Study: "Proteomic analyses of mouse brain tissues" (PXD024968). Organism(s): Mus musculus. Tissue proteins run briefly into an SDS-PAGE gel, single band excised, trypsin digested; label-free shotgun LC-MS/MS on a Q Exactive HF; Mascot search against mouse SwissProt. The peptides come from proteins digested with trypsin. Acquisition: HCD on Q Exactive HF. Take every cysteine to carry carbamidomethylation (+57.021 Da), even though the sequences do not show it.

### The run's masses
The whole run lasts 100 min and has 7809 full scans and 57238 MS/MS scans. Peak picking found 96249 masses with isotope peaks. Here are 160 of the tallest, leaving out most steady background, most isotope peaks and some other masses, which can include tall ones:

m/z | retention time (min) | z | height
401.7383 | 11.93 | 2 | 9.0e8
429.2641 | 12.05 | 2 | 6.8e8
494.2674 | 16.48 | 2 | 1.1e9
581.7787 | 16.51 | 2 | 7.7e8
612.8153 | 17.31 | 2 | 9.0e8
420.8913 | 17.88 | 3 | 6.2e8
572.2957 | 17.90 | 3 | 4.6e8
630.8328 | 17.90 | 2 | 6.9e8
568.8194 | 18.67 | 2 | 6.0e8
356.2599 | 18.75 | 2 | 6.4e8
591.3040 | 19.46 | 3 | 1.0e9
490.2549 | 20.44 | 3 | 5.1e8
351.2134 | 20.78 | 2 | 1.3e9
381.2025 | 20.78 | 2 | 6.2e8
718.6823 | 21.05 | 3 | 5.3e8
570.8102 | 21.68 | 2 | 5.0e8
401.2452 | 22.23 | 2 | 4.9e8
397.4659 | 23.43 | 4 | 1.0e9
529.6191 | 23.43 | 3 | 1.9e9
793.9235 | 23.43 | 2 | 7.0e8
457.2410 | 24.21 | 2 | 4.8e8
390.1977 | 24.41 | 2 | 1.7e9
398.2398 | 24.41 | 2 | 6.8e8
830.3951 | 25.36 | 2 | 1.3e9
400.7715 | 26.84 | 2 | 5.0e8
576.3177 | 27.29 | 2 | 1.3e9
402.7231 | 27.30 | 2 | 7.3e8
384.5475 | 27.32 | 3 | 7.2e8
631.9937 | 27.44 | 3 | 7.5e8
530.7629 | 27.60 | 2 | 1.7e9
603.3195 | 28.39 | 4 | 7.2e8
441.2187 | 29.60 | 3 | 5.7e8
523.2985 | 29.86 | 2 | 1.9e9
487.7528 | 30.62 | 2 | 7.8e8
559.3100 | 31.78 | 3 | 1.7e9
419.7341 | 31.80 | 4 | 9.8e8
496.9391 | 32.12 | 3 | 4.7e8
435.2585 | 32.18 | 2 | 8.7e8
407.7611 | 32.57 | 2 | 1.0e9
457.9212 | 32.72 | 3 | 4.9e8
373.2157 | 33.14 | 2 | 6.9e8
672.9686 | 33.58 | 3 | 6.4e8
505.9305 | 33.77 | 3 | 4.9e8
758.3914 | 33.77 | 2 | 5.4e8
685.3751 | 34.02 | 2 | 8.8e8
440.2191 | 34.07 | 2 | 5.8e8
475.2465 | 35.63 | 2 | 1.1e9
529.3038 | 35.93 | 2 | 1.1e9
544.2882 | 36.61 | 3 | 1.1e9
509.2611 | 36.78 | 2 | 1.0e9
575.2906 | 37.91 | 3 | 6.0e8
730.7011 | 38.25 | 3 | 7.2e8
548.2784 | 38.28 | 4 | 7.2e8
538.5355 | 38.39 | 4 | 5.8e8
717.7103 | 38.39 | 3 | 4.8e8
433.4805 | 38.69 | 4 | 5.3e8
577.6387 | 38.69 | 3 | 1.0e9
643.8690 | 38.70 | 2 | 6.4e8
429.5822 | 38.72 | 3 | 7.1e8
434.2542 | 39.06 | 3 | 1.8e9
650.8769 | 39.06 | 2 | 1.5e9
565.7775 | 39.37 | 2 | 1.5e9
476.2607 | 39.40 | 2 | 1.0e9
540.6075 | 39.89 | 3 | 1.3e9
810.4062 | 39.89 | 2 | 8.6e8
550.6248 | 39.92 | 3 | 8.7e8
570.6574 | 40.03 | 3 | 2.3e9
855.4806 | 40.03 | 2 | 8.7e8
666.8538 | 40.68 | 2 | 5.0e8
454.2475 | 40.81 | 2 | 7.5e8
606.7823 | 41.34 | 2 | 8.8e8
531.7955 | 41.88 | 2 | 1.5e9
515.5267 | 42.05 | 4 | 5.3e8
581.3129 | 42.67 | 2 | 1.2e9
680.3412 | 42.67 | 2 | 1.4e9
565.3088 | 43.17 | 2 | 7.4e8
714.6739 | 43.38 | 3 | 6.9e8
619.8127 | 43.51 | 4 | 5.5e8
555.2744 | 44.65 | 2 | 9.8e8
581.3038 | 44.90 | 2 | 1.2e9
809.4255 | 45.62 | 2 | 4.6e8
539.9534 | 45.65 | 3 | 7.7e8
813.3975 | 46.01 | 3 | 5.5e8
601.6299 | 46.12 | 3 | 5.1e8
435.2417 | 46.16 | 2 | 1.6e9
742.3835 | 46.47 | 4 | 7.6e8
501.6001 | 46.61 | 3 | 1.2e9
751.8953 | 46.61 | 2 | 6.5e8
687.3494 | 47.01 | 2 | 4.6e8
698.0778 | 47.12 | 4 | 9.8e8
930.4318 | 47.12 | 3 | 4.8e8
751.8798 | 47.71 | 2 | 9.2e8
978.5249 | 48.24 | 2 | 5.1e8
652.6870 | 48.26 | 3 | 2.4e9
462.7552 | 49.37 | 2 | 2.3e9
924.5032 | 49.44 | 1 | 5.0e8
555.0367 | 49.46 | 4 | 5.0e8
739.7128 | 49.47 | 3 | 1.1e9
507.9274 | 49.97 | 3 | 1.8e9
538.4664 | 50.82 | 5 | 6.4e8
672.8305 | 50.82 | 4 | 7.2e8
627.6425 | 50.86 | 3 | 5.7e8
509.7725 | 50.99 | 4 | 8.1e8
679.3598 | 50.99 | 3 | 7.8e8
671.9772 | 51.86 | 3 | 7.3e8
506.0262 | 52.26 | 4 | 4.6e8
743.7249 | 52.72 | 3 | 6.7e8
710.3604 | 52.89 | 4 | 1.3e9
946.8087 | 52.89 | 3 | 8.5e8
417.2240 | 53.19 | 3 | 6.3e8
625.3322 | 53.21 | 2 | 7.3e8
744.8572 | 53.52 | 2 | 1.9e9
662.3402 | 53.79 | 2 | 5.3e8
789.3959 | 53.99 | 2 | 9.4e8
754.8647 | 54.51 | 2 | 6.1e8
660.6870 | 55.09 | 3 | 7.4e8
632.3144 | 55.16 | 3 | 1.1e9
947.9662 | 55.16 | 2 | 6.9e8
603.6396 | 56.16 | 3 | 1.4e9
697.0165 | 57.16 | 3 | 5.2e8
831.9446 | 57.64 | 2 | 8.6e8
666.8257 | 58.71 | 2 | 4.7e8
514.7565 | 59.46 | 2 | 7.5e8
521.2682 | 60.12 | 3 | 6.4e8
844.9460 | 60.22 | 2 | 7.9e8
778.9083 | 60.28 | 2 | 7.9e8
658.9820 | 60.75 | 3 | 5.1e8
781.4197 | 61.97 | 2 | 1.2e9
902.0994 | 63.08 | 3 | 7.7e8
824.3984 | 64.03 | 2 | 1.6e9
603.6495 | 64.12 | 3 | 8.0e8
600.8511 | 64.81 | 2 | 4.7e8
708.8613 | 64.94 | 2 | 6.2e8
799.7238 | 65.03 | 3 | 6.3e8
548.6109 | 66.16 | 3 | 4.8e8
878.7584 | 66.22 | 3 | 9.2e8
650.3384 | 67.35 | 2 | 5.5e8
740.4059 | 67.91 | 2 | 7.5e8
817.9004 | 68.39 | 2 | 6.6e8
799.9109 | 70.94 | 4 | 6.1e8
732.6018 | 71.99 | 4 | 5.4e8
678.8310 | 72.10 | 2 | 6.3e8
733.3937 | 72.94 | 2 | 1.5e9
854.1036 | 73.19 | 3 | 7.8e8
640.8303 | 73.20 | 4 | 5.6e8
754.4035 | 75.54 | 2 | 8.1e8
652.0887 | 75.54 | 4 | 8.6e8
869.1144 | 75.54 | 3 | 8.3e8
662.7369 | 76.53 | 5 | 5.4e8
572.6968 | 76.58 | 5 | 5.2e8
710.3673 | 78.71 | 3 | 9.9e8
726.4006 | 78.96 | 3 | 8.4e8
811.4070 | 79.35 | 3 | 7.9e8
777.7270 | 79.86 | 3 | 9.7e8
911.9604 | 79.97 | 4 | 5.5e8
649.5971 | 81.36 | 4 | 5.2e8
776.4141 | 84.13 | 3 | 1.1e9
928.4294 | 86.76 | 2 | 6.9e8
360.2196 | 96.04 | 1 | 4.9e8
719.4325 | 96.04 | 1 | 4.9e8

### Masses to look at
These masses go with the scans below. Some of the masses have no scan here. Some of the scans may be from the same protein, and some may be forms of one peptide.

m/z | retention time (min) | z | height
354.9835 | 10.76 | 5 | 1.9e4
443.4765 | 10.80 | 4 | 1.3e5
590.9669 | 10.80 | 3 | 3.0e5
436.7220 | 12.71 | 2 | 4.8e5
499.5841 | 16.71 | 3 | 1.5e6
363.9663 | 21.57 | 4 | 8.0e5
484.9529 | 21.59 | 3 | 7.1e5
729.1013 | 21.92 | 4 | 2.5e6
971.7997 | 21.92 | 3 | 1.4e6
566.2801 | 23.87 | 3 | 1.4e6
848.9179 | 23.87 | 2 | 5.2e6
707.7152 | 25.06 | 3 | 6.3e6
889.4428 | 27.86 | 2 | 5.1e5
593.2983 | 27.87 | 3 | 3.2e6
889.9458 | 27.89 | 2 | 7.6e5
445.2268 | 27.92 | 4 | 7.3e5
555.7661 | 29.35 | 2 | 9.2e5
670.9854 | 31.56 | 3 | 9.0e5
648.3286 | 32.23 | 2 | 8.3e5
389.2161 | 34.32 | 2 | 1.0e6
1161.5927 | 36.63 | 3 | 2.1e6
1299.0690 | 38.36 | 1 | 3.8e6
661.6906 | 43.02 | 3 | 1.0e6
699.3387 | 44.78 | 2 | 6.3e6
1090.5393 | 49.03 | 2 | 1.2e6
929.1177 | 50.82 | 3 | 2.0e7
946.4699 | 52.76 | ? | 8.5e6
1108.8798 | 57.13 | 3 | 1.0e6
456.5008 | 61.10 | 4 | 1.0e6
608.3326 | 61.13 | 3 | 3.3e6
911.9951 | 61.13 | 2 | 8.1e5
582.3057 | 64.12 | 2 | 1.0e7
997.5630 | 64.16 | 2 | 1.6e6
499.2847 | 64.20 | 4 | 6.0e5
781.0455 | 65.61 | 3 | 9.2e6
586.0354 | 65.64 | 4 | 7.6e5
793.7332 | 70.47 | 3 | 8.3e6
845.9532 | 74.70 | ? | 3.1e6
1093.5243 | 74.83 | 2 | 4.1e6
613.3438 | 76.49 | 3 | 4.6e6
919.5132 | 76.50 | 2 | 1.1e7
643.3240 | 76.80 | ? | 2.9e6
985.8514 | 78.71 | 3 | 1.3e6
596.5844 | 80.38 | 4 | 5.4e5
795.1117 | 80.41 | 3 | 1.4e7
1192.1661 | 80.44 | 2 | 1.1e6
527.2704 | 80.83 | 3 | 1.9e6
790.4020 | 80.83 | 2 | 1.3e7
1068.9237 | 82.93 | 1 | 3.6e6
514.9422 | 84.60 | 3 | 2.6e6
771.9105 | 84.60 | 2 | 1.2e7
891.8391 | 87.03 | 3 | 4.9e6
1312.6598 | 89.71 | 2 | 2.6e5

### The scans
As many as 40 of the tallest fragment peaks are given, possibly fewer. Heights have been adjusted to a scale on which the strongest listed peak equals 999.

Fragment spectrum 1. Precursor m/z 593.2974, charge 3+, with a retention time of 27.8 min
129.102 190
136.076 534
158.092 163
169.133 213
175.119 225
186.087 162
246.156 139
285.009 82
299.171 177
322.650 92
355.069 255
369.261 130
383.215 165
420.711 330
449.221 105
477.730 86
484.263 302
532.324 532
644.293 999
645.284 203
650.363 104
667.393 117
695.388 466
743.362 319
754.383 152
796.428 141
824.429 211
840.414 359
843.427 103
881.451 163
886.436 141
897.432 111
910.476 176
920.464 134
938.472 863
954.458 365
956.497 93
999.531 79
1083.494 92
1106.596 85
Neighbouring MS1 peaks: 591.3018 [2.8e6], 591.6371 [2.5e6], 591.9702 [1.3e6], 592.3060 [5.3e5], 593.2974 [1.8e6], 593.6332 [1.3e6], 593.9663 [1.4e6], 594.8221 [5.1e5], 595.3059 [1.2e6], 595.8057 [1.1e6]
Identified fragments: 136.076: imm. Y, 158.092: y1-NH3, 175.119: y1, 246.156: y2, 322.650: y5++, 369.261: b3, 383.215: y3, 420.711: y7++, 449.221: y8++, 477.730: y9++, 484.263: y4, 532.324: b4, 644.293: y5, 667.393: a5, 695.388: b5, 743.362: y6, 824.429: b6, 840.414: y7, 881.451: b7, 897.432: y8, 910.476: a8, 920.464: b8-H2O, 938.472: b8, 954.458: y9, 1083.494: y10
Rank 1: RLVYYEGGPVCTHAR
Probability: 99%

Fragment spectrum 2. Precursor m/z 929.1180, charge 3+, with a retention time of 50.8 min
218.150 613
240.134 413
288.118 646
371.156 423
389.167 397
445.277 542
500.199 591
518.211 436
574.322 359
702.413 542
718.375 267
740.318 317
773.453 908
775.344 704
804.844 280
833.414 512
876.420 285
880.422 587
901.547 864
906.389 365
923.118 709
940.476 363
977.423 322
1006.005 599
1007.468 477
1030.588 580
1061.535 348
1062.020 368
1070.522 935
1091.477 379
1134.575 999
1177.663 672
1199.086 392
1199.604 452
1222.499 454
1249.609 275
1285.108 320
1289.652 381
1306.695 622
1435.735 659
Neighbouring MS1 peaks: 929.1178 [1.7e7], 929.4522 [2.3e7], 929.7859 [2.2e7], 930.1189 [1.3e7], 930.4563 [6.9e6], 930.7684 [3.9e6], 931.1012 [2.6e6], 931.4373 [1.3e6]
Identified fragments: 218.150: y2, 775.344: y13-H2O++, 833.414: y21+++, 906.389: y15++, 1062.020: y18-NH3++, 1070.522: y18++, 1134.575: y19++, 1199.086: y20++, 1199.604: b11-NH3, 1249.609: y21++, 1289.652: y11
Rank 1: TALTEKSKLDEDYLYMAYADIMAK picked at isotope +2
Probability: 35%

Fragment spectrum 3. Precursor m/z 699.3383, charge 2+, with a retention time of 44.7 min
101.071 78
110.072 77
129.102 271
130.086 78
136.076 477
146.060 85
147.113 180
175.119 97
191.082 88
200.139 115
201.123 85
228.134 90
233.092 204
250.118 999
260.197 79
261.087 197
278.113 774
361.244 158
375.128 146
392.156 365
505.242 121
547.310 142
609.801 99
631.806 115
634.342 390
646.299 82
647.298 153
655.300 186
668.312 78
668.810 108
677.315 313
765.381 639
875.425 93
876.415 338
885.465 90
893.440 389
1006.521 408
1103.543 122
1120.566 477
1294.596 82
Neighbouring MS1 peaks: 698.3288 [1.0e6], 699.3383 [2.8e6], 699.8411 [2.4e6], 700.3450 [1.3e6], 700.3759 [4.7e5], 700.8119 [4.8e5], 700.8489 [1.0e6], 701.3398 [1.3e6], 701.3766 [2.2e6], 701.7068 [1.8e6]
Identified fragments: 101.071: imm. Q, 129.102: y1-H2O, 130.086: y1-NH3, 136.076: imm. Y, 147.113: y1, 200.139: NL-CO internal, 228.134: NL internal, 250.118: a2, 260.197: y2, 261.087: b2-NH3, 278.113: b2, 361.244: y3, 375.128: b3-NH3, 392.156: b3, 505.242: b4, 547.310: y5, 634.342: y6, 765.381: y7, 875.425: y8-H2O, 876.415: y8-NH3, 893.440: y8, 1006.521: y9, 1103.543: y10-NH3, 1120.566: y10
Rank 1: NYNLQMSGETLK
Probability: 99%

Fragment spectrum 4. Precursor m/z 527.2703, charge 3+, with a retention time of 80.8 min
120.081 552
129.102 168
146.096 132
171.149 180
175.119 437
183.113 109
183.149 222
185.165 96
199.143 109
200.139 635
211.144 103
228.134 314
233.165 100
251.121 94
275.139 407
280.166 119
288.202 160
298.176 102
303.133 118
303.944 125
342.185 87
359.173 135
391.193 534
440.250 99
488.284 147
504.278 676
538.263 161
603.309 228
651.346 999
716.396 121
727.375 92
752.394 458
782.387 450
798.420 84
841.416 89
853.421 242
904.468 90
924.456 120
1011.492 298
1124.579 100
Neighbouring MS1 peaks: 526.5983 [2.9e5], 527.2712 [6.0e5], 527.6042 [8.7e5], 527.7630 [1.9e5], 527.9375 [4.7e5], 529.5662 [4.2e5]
Identified fragments: 120.081: imm. F, 175.119: y1, 183.149: PL-CO internal, 200.139: a2, 211.144: PL internal, 228.134: b2, 280.166: PLS-H2O internal, 298.176: PLS internal, 342.185: IMP internal, 359.173: b3, 391.193: y3, 440.250: PLSAA internal, 504.278: y4, 651.346: y5, 727.375: b7, 782.387: y6, 798.420: b8, 853.421: y7, 924.456: y8, 1011.492: y9, 1124.579: y10
Rank 1: NIMPLSAAMFLSER
Probability: 99%
Likely co-fragmented peptide: VVESMQSTLDAEIR [z=3] - 199.143: b2, 288.202: y2, 488.284: y4, 603.309: y5, 716.396: y6, 904.468: y8

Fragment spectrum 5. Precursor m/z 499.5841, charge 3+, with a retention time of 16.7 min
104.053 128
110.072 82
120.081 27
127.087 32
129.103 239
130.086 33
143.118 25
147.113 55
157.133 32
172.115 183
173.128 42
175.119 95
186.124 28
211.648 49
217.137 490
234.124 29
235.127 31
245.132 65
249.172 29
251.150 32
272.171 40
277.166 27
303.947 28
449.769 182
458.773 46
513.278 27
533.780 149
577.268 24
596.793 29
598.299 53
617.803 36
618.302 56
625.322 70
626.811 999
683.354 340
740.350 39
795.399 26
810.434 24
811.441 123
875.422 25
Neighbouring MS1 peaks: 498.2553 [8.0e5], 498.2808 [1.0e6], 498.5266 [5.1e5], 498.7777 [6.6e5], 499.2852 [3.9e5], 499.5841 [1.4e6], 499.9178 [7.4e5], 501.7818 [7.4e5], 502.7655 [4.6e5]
Identified fragments: 104.053: imm. M, 110.072: imm. H, 175.119: y1, 217.137: a2, 245.132: b2, 533.780: y10++, 598.299: y11++, 617.803: y12-H2O++, 618.302: y12-NH3++, 625.322: y6, 626.811: y12++, 683.354: y13++, 740.350: y7
Rank 1: MLGEAVRDGGQHAR
Probability: 99%

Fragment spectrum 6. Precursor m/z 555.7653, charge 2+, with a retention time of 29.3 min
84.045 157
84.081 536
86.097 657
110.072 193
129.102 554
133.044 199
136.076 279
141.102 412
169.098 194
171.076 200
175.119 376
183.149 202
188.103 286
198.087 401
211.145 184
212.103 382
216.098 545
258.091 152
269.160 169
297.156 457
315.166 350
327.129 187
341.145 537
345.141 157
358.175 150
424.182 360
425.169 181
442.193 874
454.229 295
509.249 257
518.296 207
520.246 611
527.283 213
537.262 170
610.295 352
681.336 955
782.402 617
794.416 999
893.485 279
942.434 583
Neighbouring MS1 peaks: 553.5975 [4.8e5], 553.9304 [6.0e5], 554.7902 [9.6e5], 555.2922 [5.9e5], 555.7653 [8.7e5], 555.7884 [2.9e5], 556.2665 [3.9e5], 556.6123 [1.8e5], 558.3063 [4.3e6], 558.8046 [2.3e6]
Identified fragments: 84.045: imm. E-H2O, 86.097: imm. L/I, 133.044: imm. C(cam), 136.076: imm. Y, 141.102: a2, 169.098: b2, 175.119: y1, 518.296: y4, 520.246: y8++, 782.402: y6, 942.434: y7
Rank 1: APCTYTLER
Probability: 99%
Likely co-fragmented peptide: NTVIATGGYGR [z=2] - 216.098: b2, 315.166: b3, 509.249: y5, 610.295: y6, 681.336: y7, 794.416: y8, 893.485: y9

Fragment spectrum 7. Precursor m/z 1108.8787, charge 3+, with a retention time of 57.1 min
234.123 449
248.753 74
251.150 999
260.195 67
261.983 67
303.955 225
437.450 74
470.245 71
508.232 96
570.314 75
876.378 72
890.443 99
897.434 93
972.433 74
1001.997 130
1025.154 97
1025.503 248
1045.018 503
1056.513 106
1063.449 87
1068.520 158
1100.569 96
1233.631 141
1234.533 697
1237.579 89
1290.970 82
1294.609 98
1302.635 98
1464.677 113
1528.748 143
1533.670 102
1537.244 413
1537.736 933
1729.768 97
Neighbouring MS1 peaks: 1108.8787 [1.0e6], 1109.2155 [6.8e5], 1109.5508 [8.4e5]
Identified fragments: 251.150: b2, 260.195: y2, 470.245: PCLV internal, 508.232: b4, 890.443: y15++, 1302.635: y22++, 1528.748: y26-NH3++, 1537.244: y26++, 1537.736: y26++ isotope
Rank 1: LHPCLVNFHSLPEPERNYNLQMSGETLK picked at isotope +1
Probability: 40%
Could also be: LHPCLVN[Deamidated]FHSLPEPERNYNLQMSGETLK (15%)

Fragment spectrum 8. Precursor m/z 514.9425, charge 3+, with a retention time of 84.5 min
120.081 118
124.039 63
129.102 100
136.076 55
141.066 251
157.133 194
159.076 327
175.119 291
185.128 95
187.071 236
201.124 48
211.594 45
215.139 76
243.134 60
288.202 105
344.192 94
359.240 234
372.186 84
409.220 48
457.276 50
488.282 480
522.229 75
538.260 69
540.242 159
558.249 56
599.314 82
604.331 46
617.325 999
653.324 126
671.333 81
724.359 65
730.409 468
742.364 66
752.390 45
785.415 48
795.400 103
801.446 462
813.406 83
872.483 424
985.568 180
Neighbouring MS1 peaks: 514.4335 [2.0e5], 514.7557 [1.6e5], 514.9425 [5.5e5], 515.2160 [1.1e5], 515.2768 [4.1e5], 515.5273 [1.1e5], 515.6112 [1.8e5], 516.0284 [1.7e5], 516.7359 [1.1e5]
Identified fragments: 157.133: LA-CO internal, 159.076: a2, 175.119: y1, 185.128: LA internal, 187.071: b2, 215.139: IE-CO internal, 243.134: IE internal, 288.202: y2, 359.240: y3, 488.282: y4, 540.242: b7-H2O, 558.249: b7, 599.314: y5-H2O, 617.325: y5, 653.324: b8-H2O, 671.333: b8, 724.359: b9-H2O, 730.409: y6, 785.415: a10, 795.400: b10-H2O, 801.446: y7, 813.406: b10, 872.483: y8, 985.568: y9
Rank 1: GEGGSGLLAAIEEAIR
Probability: 99%

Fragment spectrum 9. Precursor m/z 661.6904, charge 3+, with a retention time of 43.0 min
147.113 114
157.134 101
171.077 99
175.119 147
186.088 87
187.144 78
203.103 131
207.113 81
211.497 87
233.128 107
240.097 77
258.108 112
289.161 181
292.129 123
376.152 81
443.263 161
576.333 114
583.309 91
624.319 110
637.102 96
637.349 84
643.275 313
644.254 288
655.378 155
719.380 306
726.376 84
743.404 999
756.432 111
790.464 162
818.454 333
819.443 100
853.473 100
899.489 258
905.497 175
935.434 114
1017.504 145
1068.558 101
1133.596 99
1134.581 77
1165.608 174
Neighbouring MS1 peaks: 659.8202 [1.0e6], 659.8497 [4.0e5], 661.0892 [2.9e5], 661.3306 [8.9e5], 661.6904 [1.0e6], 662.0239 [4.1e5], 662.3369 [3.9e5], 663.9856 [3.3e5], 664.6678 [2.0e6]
Identified fragments: 147.113: y1, 376.152: PYD internal, 576.333: y5, 583.309: y10++, 624.319: y11-NH3++, 719.380: b8, 790.464: y7, 818.454: b9, 905.497: y8, 1068.558: y9, 1165.608: y10
Rank 1: GGGSHPLLVPYDTLTAKEK
Probability: 90%

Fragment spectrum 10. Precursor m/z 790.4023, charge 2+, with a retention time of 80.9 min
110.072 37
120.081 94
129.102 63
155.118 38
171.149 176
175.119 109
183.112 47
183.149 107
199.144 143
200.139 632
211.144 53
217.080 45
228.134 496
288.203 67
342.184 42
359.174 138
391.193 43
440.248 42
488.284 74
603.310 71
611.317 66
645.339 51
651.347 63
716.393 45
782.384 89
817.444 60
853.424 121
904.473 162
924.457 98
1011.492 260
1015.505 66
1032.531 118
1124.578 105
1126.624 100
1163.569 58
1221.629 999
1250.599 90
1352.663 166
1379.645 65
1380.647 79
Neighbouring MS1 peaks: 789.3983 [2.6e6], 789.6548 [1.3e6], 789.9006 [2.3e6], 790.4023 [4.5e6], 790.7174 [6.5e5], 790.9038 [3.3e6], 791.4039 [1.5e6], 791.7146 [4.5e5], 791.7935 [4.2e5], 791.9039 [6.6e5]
The same neutral mass as scan 4, in a different charge state and at about the same time. Shared peaks include that scan's y1, y3, y5, y6, y7, y8, y9 and y10.
Identified fragments: 120.081: imm. F, 175.119: y1, 183.149: PL-CO internal, 200.139: a2, 211.144: PL internal, 217.080: SE internal, 228.134: b2, 342.184: IMP internal, 359.174: b3, 391.193: y3, 440.248: PLSAA internal, 611.317: y11++, 651.347: y5, 782.384: y6, 853.424: y7, 924.457: y8, 1011.492: y9, 1124.578: y10, 1221.629: y11, 1352.663: y12
Rank 1: NIMPLSAAMFLSER
Probability: 99%
Likely co-fragmented peptide: VVESMQSTLDAEIR [z=2] - 199.144: b2, 288.203: y2, 488.284: y4, 603.310: y5, 716.393: y6, 817.444: y7, 904.473: y8, 1032.531: y9, 1163.569: y10, 1250.599: y11, 1379.645: y12

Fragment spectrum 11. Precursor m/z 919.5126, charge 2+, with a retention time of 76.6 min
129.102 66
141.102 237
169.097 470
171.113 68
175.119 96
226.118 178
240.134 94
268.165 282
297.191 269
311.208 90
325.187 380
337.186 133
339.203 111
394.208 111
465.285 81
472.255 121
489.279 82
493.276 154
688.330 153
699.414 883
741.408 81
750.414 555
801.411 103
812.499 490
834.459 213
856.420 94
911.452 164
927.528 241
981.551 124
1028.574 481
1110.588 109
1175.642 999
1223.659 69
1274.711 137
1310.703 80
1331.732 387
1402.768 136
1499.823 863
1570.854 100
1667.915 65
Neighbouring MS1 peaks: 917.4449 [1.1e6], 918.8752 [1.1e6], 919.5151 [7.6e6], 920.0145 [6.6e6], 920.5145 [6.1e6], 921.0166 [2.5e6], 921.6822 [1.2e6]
Identified fragments: 141.102: AP-CO internal, 169.097: AP internal, 171.113: b2, 175.119: y1, 226.118: PAG internal, 240.134: APA internal, 268.165: b3, 311.208: a4, 325.187: PAGV internal, 337.186: APAP internal, 339.203: b4, 394.208: PAPAG internal, 472.255: y4-NH3, 489.279: y4, 493.276: PAPAGV internal, 699.414: y6, 741.408: y14-H2O++, 750.414: y14++, 812.499: y7, 834.459: y16++, 927.528: y8, 1028.574: y9, 1175.642: y10, 1274.711: y11, 1331.732: y12, 1402.768: y13, 1499.823: y14, 1570.854: y15, 1667.915: y16
Rank 1: VAPAPAGVFTDIPISNIR
Probability: 99%

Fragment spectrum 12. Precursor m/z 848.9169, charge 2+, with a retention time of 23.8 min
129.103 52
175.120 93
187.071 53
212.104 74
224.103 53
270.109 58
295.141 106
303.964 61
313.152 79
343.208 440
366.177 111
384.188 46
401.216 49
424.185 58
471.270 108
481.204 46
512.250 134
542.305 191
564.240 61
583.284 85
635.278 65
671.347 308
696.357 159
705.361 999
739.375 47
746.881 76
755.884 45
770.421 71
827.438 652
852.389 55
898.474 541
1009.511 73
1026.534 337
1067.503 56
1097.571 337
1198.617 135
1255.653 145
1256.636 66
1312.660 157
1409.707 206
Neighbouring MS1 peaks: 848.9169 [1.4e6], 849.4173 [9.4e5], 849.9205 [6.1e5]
Identified fragments: 175.120: y1, 187.071: b2, 212.104: PGG internal, 270.109: b3-H2O, 313.152: GTPG internal, 343.208: y3, 384.188: PGGTA internal, 424.185: b5-H2O, 471.270: y4, 481.204: b6-H2O, 512.250: PGGTAQ internal, 542.305: y5, 671.347: y6, 696.357: y15-H2O++, 705.361: y15++, 746.881: y16-H2O++, 755.884: y16++, 770.421: y7, 827.438: y8, 852.389: b10-H2O, 898.474: y9, 1009.511: y10-NH3, 1026.534: y10, 1097.571: y11, 1198.617: y12, 1312.660: y14, 1409.707: y15
Rank 1: EGTPGGTAQAGVEAQPAR
Probability: 99%

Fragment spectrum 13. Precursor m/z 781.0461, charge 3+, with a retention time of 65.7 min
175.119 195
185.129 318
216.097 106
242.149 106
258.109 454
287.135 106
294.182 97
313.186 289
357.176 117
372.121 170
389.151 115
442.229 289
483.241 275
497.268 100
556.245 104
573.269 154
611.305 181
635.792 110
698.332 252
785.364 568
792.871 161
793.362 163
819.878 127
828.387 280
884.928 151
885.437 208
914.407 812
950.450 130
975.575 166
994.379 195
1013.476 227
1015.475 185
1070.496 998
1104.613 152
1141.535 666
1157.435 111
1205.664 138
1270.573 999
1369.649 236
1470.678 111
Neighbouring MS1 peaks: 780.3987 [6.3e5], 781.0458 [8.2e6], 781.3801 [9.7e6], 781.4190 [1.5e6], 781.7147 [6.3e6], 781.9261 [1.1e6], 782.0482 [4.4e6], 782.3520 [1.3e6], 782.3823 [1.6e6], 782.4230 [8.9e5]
Identified fragments: 175.119: y1, 185.129: b2, 216.097: NT internal, 242.149: LQ internal, 258.109: QE internal, 287.135: ANT internal, 313.186: b3, 389.151: QEM internal, 442.229: b4, 483.241: y5, 556.245: b5-NH3, 573.269: b5, 611.305: y6, 635.792: y13++, 698.332: y7, 785.364: y8, 792.871: y16++, 819.878: y17-NH3++, 828.387: y17++, 884.928: y18++, 885.437: y18++ isotope, 914.407: y9, 950.450: y19++, 1013.476: y10, 1070.496: y11, 1141.535: y12, 1270.573: y13, 1369.649: y14
Rank 1: ALQEMLANTVEAGVESSQGGGHR
Probability: 99%
Likely co-fragmented peptide: VGEATETALTTLVEK [z=2] - 357.176: b4, 975.575: y9, 1104.613: y10, 1205.664: y11

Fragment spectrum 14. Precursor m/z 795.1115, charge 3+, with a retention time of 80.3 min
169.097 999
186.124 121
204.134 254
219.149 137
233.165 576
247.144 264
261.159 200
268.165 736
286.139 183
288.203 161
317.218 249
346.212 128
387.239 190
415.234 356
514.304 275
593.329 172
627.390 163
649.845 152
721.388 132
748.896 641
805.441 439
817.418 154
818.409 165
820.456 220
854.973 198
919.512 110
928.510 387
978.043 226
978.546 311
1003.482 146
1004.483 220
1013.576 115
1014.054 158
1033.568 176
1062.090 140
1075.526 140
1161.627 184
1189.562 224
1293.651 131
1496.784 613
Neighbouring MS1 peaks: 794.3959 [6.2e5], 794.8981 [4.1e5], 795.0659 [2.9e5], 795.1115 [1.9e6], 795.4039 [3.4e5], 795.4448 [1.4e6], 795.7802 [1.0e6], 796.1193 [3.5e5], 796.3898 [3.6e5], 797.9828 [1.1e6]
Identified fragments: 169.097: PA internal, 186.124: y2-H2O, 204.134: y2, 219.149: VF-CO internal, 233.165: a2, 247.144: VF internal, 261.159: b2, 268.165: PAV internal, 317.218: y3, 346.212: VFV internal, 415.234: FPAV internal, 514.304: PAVFV internal, 593.329: y5, 627.390: PAVFVL internal, 649.845: y11++, 721.388: y6, 748.896: y13++, 805.441: y14++, 820.456: y7, 854.973: y15++, 928.510: y16++, 978.043: y17++, 978.546: y17++ isotope, 1033.568: y9, 1062.090: y19++, 1161.627: y10, 1496.784: y13
Rank 1: LFPAVFVLPTHQNVVQFELGK
Probability: 99%

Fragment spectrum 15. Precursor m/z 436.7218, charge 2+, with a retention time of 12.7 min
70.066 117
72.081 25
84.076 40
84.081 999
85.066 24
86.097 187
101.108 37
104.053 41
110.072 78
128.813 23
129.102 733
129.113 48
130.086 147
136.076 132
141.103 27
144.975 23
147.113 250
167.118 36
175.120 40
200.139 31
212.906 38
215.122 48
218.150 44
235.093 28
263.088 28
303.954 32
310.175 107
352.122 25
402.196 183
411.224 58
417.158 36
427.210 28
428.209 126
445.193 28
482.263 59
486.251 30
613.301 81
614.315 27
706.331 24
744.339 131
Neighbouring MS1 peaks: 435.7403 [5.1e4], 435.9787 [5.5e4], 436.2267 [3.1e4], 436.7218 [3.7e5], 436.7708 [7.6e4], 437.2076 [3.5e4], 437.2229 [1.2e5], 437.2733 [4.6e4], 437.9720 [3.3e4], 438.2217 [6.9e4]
Identified fragments: 84.081: imm. K-NH3, 101.108: a1, 104.053: imm. M, 129.102: y1-H2O, 130.086: y1-NH3, 136.076: imm. Y, 147.113: y1, 310.175: y2, 411.224: y3, 428.209: parent-NH3++, 445.193: b4-NH3, 482.263: y4, 613.301: y5, 744.339: y6
Rank 1: KMMATYK
Probability: 99%

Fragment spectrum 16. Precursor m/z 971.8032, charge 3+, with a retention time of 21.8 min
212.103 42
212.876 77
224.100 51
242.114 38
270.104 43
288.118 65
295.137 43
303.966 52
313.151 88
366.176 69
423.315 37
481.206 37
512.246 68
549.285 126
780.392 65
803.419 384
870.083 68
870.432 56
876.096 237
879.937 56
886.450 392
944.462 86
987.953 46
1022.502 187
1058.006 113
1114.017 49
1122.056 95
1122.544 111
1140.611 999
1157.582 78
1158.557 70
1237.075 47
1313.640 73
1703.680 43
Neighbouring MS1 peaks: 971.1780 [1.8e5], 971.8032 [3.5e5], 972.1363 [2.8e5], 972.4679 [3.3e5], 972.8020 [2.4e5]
Identified fragments: 212.103: PGG internal, 270.104: b3-H2O, 288.118: b3, 313.151: GTPG internal, 481.206: b6-H2O, 512.246: PGGTAQ internal, 549.285: y5, 780.392: y14++, 876.096: y26+++, 879.937: y16++, 944.462: y17++, 987.953: b21-H2O++, 1022.502: y19++, 1058.006: y20++, 1122.056: y21++, 1157.582: y22++, 1313.640: y26++
Rank 1: EGTPGGTAQAGVEAQPARAENEKDATTEK
Probability: 90%

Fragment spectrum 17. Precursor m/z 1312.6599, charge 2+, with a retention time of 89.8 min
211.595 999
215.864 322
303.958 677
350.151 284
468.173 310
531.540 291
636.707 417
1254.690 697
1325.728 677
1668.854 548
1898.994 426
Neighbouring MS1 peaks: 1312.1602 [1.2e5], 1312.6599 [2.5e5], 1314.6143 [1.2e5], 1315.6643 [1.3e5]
Identified fragments: 350.151: b2, 1254.690: y11, 1325.728: y12, 1668.854: y15, 1898.994: y17
Rank 1: WYFEVMVDEVAPFLTAQATHLR picked at isotope +1
Probability: 60%

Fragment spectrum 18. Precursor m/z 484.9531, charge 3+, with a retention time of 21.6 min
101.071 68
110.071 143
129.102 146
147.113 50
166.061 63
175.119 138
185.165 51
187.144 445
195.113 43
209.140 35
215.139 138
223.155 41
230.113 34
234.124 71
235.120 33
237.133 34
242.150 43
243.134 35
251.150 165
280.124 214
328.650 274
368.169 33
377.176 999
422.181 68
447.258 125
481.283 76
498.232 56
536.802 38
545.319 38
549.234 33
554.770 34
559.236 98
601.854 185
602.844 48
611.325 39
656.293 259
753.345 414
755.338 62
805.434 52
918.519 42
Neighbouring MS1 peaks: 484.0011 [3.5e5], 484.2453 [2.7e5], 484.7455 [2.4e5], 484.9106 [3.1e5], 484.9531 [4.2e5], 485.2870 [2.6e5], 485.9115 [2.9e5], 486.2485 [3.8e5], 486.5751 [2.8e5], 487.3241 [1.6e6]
Identified fragments: 101.071: imm. Q, 110.071: imm. H, 175.119: y1, 223.155: a2, 251.150: b2, 447.258: y10+++, 481.283: y7++, 536.802: y8-NH3++, 601.854: y9++
Rank 1: LHLQPIKEYRR
Probability: 90%

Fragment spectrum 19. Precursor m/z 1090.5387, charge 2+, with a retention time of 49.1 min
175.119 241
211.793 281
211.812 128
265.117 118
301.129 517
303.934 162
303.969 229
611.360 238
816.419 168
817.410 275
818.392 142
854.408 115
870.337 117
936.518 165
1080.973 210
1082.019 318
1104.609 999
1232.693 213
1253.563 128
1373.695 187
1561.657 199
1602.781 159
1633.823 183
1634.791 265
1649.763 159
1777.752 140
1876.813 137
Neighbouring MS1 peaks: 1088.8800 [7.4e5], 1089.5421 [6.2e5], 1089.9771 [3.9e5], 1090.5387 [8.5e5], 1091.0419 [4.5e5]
Identified fragments: 175.119: y1, 265.117: b2, 611.360: y5, 936.518: y8, 1082.019: parent-NH3++, 1104.609: y10, 1232.693: y11
Rank 1: TYMMSNGYKPAPLDLSHVR
Probability: 90%

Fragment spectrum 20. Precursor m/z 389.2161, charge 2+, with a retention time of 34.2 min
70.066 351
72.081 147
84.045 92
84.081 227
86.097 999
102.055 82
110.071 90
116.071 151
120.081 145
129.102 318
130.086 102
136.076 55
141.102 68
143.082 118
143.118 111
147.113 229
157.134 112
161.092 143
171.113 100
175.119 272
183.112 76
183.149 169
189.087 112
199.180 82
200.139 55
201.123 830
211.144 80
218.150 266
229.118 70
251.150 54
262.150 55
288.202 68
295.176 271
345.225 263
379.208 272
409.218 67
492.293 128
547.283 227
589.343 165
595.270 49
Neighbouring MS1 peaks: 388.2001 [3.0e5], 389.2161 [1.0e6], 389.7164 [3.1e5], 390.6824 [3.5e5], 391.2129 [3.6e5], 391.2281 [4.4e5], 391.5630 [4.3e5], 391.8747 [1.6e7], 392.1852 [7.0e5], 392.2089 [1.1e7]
Identified fragments: 70.066: imm. P, 86.097: imm. L/I, 120.081: imm. F, 161.092: a2, 175.119: y1, 189.087: b2, 295.176: y5++, 379.208: y3, 492.293: y4, 589.343: y5
Rank 1: STPLFGR
Probability: 95%

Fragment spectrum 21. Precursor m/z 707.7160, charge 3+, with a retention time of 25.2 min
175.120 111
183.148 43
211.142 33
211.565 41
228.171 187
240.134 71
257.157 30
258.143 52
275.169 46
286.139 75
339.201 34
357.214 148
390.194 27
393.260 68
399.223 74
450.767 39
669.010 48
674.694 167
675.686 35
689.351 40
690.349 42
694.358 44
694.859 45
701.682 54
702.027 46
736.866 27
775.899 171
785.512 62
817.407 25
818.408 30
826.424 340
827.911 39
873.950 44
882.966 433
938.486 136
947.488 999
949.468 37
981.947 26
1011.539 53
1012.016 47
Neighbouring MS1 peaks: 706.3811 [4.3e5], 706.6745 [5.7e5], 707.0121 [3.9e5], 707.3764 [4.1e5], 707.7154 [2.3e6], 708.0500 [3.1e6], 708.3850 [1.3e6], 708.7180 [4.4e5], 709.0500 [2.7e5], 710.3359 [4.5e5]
Identified fragments: -
Rank 1: not identified

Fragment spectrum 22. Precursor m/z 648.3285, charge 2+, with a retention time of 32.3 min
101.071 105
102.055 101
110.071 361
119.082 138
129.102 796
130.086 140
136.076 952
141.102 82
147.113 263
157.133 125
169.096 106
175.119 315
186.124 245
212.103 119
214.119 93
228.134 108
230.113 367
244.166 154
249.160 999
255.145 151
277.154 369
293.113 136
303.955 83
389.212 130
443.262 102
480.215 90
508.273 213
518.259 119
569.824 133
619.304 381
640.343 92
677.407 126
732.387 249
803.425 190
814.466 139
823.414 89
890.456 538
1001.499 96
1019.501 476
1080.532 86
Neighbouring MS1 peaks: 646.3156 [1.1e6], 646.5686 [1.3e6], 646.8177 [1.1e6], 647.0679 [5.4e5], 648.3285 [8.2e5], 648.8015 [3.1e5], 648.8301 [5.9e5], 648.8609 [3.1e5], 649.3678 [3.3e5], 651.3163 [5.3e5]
Identified fragments: 101.071: imm. Q, 102.055: imm. E, 129.102: y1-H2O, 130.086: y1-NH3, 136.076: imm. Y, 147.113: y1, 249.160: a2, 277.154: b2, 293.113: YE internal, 389.212: y3, 518.259: y4, 619.304: y5, 732.387: y6, 803.425: y7, 890.456: y8, 1019.501: y9
Rank 1: LYESALTENQK
Probability: 99%

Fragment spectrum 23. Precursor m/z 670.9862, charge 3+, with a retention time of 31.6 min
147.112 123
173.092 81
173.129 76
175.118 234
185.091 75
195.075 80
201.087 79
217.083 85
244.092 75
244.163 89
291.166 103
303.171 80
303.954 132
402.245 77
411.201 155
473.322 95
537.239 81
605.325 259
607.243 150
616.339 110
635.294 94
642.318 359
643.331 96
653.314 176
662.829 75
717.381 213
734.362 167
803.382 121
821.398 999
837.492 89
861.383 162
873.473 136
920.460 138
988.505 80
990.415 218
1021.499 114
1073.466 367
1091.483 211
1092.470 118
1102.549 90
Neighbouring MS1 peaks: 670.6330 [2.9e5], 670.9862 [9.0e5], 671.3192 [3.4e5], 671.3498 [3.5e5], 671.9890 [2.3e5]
Identified fragments: 147.112: y1, 173.092: AE-CO internal, 201.087: AE internal, 217.083: SE internal, 291.166: y3, 303.171: y6++, 411.201: y8++, 537.239: b10-H2O++, 605.325: y6, 734.362: y7, 803.382: y8-H2O, 821.398: y8, 861.383: b8, 920.460: y9, 990.415: b9, 1021.499: y10, 1073.466: b10-H2O, 1091.483: b10
Rank 1: AAETHFGFETVSEGEKGSK
Probability: 90%

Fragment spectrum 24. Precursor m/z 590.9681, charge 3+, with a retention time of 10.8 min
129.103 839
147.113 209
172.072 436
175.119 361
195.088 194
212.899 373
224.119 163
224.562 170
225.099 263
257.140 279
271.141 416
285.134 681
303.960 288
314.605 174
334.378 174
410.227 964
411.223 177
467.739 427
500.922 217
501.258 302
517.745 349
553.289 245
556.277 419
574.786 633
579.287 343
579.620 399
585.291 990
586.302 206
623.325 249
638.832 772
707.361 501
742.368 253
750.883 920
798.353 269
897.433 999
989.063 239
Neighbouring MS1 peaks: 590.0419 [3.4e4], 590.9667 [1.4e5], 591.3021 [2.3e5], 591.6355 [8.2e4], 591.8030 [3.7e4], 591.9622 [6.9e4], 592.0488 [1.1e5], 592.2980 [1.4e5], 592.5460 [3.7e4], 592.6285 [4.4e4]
Identified fragments: 172.072: b2, 175.119: y1, 225.099: SH internal, 271.141: b3, 410.227: y8++, 467.739: y9++, 500.922: y14+++, 501.258: y14+++ isotope, 574.786: y11++, 585.291: parent-NH3+++, 623.325: b6, 638.832: y12++, 707.361: y13++, 742.368: y14-NH3++, 750.883: y14++
Rank 1: NGVSHKVDDSSGSIGRR
Probability: 99%

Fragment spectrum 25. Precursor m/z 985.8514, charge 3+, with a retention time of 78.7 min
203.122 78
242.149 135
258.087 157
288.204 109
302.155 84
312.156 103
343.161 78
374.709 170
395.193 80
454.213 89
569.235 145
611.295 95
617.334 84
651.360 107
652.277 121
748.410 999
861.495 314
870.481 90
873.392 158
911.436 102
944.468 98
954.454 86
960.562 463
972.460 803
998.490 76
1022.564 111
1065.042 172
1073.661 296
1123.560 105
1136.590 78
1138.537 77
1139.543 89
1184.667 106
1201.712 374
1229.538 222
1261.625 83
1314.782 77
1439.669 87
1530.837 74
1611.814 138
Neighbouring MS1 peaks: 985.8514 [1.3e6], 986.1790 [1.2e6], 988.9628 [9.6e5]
Identified fragments: 242.149: IQ internal, 312.156: PVD internal, 374.709: y6++, 454.213: VPCP internal, 569.235: PCPVD internal, 611.295: b5, 651.360: y5, 748.410: y6, 861.495: y7, 873.392: b7, 944.468: a8, 954.454: b8-H2O, 960.562: y8, 972.460: b8, 998.490: b17++, 1073.661: y9, 1184.667: y10-NH3, 1201.712: y10, 1229.538: b10, 1261.625: b22-NH3++, 1314.782: y11
Rank 1: CLSHLDFVPCPVDTIQIVLPPHLER
Probability: 90%

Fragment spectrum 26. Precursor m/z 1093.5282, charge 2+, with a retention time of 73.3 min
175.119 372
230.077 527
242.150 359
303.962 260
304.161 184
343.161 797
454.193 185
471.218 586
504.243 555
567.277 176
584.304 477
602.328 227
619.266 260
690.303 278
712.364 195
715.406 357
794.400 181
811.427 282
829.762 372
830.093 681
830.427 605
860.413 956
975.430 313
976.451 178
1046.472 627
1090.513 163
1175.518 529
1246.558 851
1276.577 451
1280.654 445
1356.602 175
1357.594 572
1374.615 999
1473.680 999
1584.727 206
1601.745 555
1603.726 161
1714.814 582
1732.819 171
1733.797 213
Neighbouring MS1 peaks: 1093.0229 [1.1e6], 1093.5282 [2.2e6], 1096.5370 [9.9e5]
Identified fragments: -
Rank 1: none found
Part of the spectrum fits: NDLQLQVQAEADGLADAEER [z=2] - 175.119: y1, 230.077: b2, 304.161: y2, 343.161: b3, 471.218: b4, 504.243: y4, 584.304: b5, 619.266: y5, 690.303: y6, 712.364: b6, 811.427: b7, 860.413: y8, 1046.472: y10, 1175.518: y11, 1246.558: y12, 1374.615: y13, 1473.680: y14, 1601.745: y15, 1714.814: y16

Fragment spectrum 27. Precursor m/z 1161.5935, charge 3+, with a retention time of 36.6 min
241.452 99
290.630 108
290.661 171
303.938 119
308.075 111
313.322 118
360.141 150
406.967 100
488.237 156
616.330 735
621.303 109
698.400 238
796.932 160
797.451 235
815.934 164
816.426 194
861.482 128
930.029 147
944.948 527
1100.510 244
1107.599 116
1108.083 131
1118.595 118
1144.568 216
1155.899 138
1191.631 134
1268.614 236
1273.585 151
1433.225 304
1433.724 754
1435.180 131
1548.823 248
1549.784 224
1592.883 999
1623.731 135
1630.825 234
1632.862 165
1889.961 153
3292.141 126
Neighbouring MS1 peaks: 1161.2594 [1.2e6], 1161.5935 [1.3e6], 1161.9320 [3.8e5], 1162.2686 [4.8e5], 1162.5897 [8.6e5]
Identified fragments: 360.141: TEE internal, 488.237: b4, 616.330: b5, 621.303: PEEHK internal, 698.400: y6, 796.932: y14++, 797.451: y7, 944.948: b16++, 1100.510: b9, 1268.614: b11, 1433.225: y25++, 1433.724: y25++ isotope, 1592.883: y14, 1623.731: b14
Rank 1: KTEEKPEEEPAPEEHKPQSLQELVSHTVVR picked at isotope +2
Probability: 90%

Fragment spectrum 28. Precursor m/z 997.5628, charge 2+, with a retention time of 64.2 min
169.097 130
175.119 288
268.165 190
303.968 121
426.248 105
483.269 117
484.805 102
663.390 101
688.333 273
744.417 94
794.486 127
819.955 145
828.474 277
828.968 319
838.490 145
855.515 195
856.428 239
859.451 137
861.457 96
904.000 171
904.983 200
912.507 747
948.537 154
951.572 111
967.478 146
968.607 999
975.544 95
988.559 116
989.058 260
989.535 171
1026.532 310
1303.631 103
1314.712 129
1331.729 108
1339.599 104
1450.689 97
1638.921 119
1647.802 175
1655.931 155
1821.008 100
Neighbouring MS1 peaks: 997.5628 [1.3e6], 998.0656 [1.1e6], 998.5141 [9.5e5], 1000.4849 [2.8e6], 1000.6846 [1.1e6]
Compared with scan 11, the neutral mass is about 156.10 Da heavier. The peaks in common include scan 11's b3 and y1. Shifted by that mass, divided by the ion's charge: that scan's y6 to 855.515 (y7 here), y7 to 968.607 (y8 here), y10 to 1331.729 (y11 here), y14 to 1655.931 (y15 here), y14++ to 828.474 (y15++ here).
Identified fragments: 169.097: AP internal, 175.119: y1, 268.165: b3, 663.390: b8, 744.417: y13++, 819.955: y15-NH3++, 828.474: y15++, 838.490: y7-NH3, 855.515: y7, 904.000: y17-NH3++, 912.507: y17++, 951.572: y8-NH3, 968.607: y8, 988.559: parent-H2O++, 989.058: parent-NH3++, 1026.532: b11, 1314.712: y11-NH3, 1331.729: y11, 1638.921: y15-NH3, 1655.931: y15
Rank 1: VAPAPAGVFTDIPISNIRR
Probability: 90%

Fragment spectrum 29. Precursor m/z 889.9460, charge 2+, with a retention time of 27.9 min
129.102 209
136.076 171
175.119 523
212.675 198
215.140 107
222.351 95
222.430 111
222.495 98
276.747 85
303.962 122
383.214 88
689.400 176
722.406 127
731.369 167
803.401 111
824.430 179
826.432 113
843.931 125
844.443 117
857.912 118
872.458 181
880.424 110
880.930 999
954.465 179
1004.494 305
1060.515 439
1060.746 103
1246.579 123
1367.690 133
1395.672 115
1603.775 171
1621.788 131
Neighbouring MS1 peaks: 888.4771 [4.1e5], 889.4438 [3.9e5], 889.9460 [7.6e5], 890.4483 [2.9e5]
Identified fragments: 136.076: imm. Y, 175.119: y1, 383.214: y3, 824.430: b6, 880.424: parent-H2O++, 880.930: parent-NH3++, 954.465: y9, 1246.579: y11, 1395.672: b12, 1603.775: b14, 1621.788: y14
Rank 1: RLVYYEGGPVCTHAR picked at isotope +1
Probability: 80%

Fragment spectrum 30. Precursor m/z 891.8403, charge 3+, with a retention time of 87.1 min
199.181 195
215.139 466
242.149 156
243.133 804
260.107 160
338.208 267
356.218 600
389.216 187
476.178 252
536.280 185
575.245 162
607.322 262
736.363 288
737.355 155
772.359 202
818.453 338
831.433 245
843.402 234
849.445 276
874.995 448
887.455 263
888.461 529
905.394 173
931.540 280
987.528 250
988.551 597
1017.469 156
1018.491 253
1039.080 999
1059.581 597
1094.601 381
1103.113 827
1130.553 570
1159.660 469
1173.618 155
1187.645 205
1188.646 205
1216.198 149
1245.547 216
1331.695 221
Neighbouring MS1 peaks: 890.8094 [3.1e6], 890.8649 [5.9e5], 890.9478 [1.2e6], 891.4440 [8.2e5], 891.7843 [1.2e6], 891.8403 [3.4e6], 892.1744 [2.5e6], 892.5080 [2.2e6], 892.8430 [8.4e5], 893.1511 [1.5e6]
Identified fragments: 215.139: a2, 242.149: LQ internal, 243.133: b2, 338.208: b3-H2O, 356.218: b3, 818.453: y14++, 874.995: y15++, 931.540: y16++, 988.551: y17++, 1039.080: y18++, 1094.601: y19-NH3++, 1103.113: y19++, 1159.660: y20++, 1216.198: y21++
Rank 1: ELLLQTNLINYVTSIRPNIFVGR
Probability: 90%

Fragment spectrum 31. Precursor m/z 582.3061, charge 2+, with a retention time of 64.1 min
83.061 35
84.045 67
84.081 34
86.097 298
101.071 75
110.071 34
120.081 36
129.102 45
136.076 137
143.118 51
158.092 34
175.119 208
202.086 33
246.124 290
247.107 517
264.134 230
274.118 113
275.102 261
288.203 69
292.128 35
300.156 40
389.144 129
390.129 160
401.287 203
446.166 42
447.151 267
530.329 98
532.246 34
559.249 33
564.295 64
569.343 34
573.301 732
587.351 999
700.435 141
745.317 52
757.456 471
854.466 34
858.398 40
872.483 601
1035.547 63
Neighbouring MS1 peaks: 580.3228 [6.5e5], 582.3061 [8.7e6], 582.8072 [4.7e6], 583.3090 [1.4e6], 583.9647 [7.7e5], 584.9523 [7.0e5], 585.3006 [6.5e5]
Identified fragments: 84.045: imm. E-H2O, 86.097: imm. L/I, 101.071: a1, 136.076: imm. Y, 158.092: y1-NH3, 175.119: y1, 264.134: a2, 274.118: b2-H2O, 275.102: b2-NH3, 288.203: y2, 292.128: b2, 300.156: LGE internal, 389.144: b3-H2O, 390.129: b3-NH3, 401.287: y3, 446.166: b4-H2O, 447.151: b4-NH3, 530.329: y4, 559.249: b5-H2O, 569.343: y5-H2O, 573.301: parent-H2O++, 587.351: y5, 700.435: y6, 745.317: b7-H2O, 757.456: y7, 854.466: y8-H2O, 858.398: b8-H2O, 872.483: y8, 1035.547: y9
Rank 1: QYDGLGELLR
Probability: 99%

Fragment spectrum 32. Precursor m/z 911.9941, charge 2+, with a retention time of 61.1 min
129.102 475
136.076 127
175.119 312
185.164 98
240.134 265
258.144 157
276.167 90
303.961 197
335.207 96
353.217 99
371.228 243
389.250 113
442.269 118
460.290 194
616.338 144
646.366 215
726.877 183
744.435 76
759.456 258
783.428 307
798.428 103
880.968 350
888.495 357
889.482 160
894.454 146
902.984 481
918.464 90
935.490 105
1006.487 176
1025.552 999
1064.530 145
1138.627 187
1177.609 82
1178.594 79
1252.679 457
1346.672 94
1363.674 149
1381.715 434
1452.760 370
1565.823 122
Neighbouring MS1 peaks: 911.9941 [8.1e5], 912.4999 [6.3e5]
Identified fragments: 175.119: y1, 240.134: b2-H2O, 258.144: b2, 276.167: y2, 353.217: b3-H2O, 371.228: b3, 389.250: y3, 442.269: b4, 460.290: y4, 646.366: y5, 726.877: y12++, 759.456: y6, 783.428: y13++, 798.428: b7, 888.495: y7, 902.984: parent-H2O++, 918.464: b8-NH3, 935.490: b8, 1025.552: y8, 1064.530: b9, 1138.627: y9, 1177.609: b10, 1252.679: y10, 1346.672: b11-NH3, 1363.674: b11, 1381.715: y11, 1452.760: y12, 1565.823: y13
Rank 1: EKLAENIHELWALTR
Probability: 99%

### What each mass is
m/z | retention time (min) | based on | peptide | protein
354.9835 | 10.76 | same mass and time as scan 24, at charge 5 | NGVSHKVDDSSGSIGRR | Gars1
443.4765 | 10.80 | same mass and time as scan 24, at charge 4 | NGVSHKVDDSSGSIGRR | Gars1
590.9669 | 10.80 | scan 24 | NGVSHKVDDSSGSIGRR | Gars1
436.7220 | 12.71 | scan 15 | KMMATYK | Sdhb
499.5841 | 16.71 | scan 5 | MLGEAVRDGGQHAR | Ryr1
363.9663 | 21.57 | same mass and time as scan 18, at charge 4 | LHLQPIKEYRR | Ryr1
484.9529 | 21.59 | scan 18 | LHLQPIKEYRR | Ryr1
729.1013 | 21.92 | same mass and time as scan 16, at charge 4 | EGTPGGTAQAGVEAQPARAENEKDATTEK | Ryr1
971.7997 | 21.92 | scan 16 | EGTPGGTAQAGVEAQPARAENEKDATTEK | Ryr1
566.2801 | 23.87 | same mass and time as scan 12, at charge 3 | EGTPGGTAQAGVEAQPAR | Ryr1
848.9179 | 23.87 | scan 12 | EGTPGGTAQAGVEAQPAR | Ryr1
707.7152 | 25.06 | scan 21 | not assigned | -
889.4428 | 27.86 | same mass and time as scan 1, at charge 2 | RLVYYEGGPVCTHAR | Ryr1
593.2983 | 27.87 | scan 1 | RLVYYEGGPVCTHAR | Ryr1
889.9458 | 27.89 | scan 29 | RLVYYEGGPVCTHAR picked at isotope +1 (uncertain) | Ryr1, if the peptide is right
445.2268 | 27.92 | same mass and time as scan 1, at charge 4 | RLVYYEGGPVCTHAR | Ryr1
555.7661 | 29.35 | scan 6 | APCTYTLER | Speg
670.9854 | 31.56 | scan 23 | AAETHFGFETVSEGEKGSK | Coq5
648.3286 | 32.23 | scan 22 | LYESALTENQK | Ppp1r12b
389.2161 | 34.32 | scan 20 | STPLFGR | Speg
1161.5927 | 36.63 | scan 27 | KTEEKPEEEPAPEEHKPQSLQELVSHTVVR picked at isotope +2 | Ryr1
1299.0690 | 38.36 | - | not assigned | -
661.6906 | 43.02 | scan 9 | GGGSHPLLVPYDTLTAKEK | Ryr1 (or a close relative)
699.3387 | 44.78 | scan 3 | NYNLQMSGETLK | Ryr1
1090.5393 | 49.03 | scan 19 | TYMMSNGYKPAPLDLSHVR | Ryr1
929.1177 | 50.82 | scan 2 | TALTEKSKLDEDYLYMAYADIMAK picked at isotope +2 (only a guess) | Ryr1, if the peptide is right
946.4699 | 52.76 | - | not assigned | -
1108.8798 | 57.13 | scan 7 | LHPCLVNFHSLPEPERNYNLQMSGETLK picked at isotope +1 (only a guess) | Ryr1, if the peptide is right
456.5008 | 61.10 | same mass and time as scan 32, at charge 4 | EKLAENIHELWALTR | Ryr1
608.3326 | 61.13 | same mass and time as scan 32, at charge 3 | EKLAENIHELWALTR | Ryr1
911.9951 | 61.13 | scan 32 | EKLAENIHELWALTR | Ryr1
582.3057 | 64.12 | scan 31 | QYDGLGELLR | Ryr1
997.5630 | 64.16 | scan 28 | VAPAPAGVFTDIPISNIRR | Dlat
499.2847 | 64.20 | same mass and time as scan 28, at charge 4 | VAPAPAGVFTDIPISNIRR | Dlat
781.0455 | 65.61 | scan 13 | ALQEMLANTVEAGVESSQGGGHR | Ryr1
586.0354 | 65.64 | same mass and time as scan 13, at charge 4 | ALQEMLANTVEAGVESSQGGGHR | Ryr1
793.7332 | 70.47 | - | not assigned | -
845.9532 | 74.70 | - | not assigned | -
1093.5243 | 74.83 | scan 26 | not assigned | -
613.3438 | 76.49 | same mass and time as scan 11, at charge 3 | VAPAPAGVFTDIPISNIR | Dlat
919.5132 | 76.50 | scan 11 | VAPAPAGVFTDIPISNIR | Dlat
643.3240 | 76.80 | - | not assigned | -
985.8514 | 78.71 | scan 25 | CLSHLDFVPCPVDTIQIVLPPHLER | Ryr1
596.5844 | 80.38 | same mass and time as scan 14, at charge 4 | LFPAVFVLPTHQNVVQFELGK | Ryr1
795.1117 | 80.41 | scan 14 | LFPAVFVLPTHQNVVQFELGK | Ryr1
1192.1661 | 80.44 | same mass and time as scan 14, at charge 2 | LFPAVFVLPTHQNVVQFELGK | Ryr1
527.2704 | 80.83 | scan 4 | NIMPLSAAMFLSER | Ryr1
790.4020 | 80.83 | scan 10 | NIMPLSAAMFLSER | Ryr1
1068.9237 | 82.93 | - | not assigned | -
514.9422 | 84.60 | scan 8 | GEGGSGLLAAIEEAIR | Ryr1
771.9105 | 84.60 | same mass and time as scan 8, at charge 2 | GEGGSGLLAAIEEAIR | Ryr1
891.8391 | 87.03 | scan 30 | ELLLQTNLINYVTSIRPNIFVGR | Ryr1
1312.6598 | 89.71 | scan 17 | WYFEVMVDEVAPFLTAQATHLR picked at isotope +1 (uncertain) | Ryr1, if the peptide is right

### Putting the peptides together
- Scans 1, 3, 4, 5, 8, 9, 10, 12, 13, 14, 16, 18, 19, 25, 27, 30, 31 and 32: 17 peptides of Ryanodine receptor 1 (Ryr1, E9PZQ0). These scans cover residues 78-100, 244-258, 631-653, 822-832, 846-870, 873-887, 920-931, 959-977, 1356-1384, 1549-1569, 1572-1585, 1816-1829, 2076-2105, 2128-2137, 2371-2386 and 2899-2917 of its 5035 residues. 1 of the peptides could also come from a close relative. Scans 2, 7, 17 and 29 may belong here too.
- Scans 6 and 20: 2 peptides of Striated muscle-specific serine/threonine-protein kinase (Speg, Q62407). These scans cover residues 2487-2493 and 2708-2716 of its 3262 residues.
- Scans 11 and 28: 2 peptides of Dihydrolipoyllysine-residue acetyltransferase component of pyruvate dehydrogenase complex, mitochondrial (Dlat, Q8BMF4). These scans cover residues 407-425 of its 642 residues.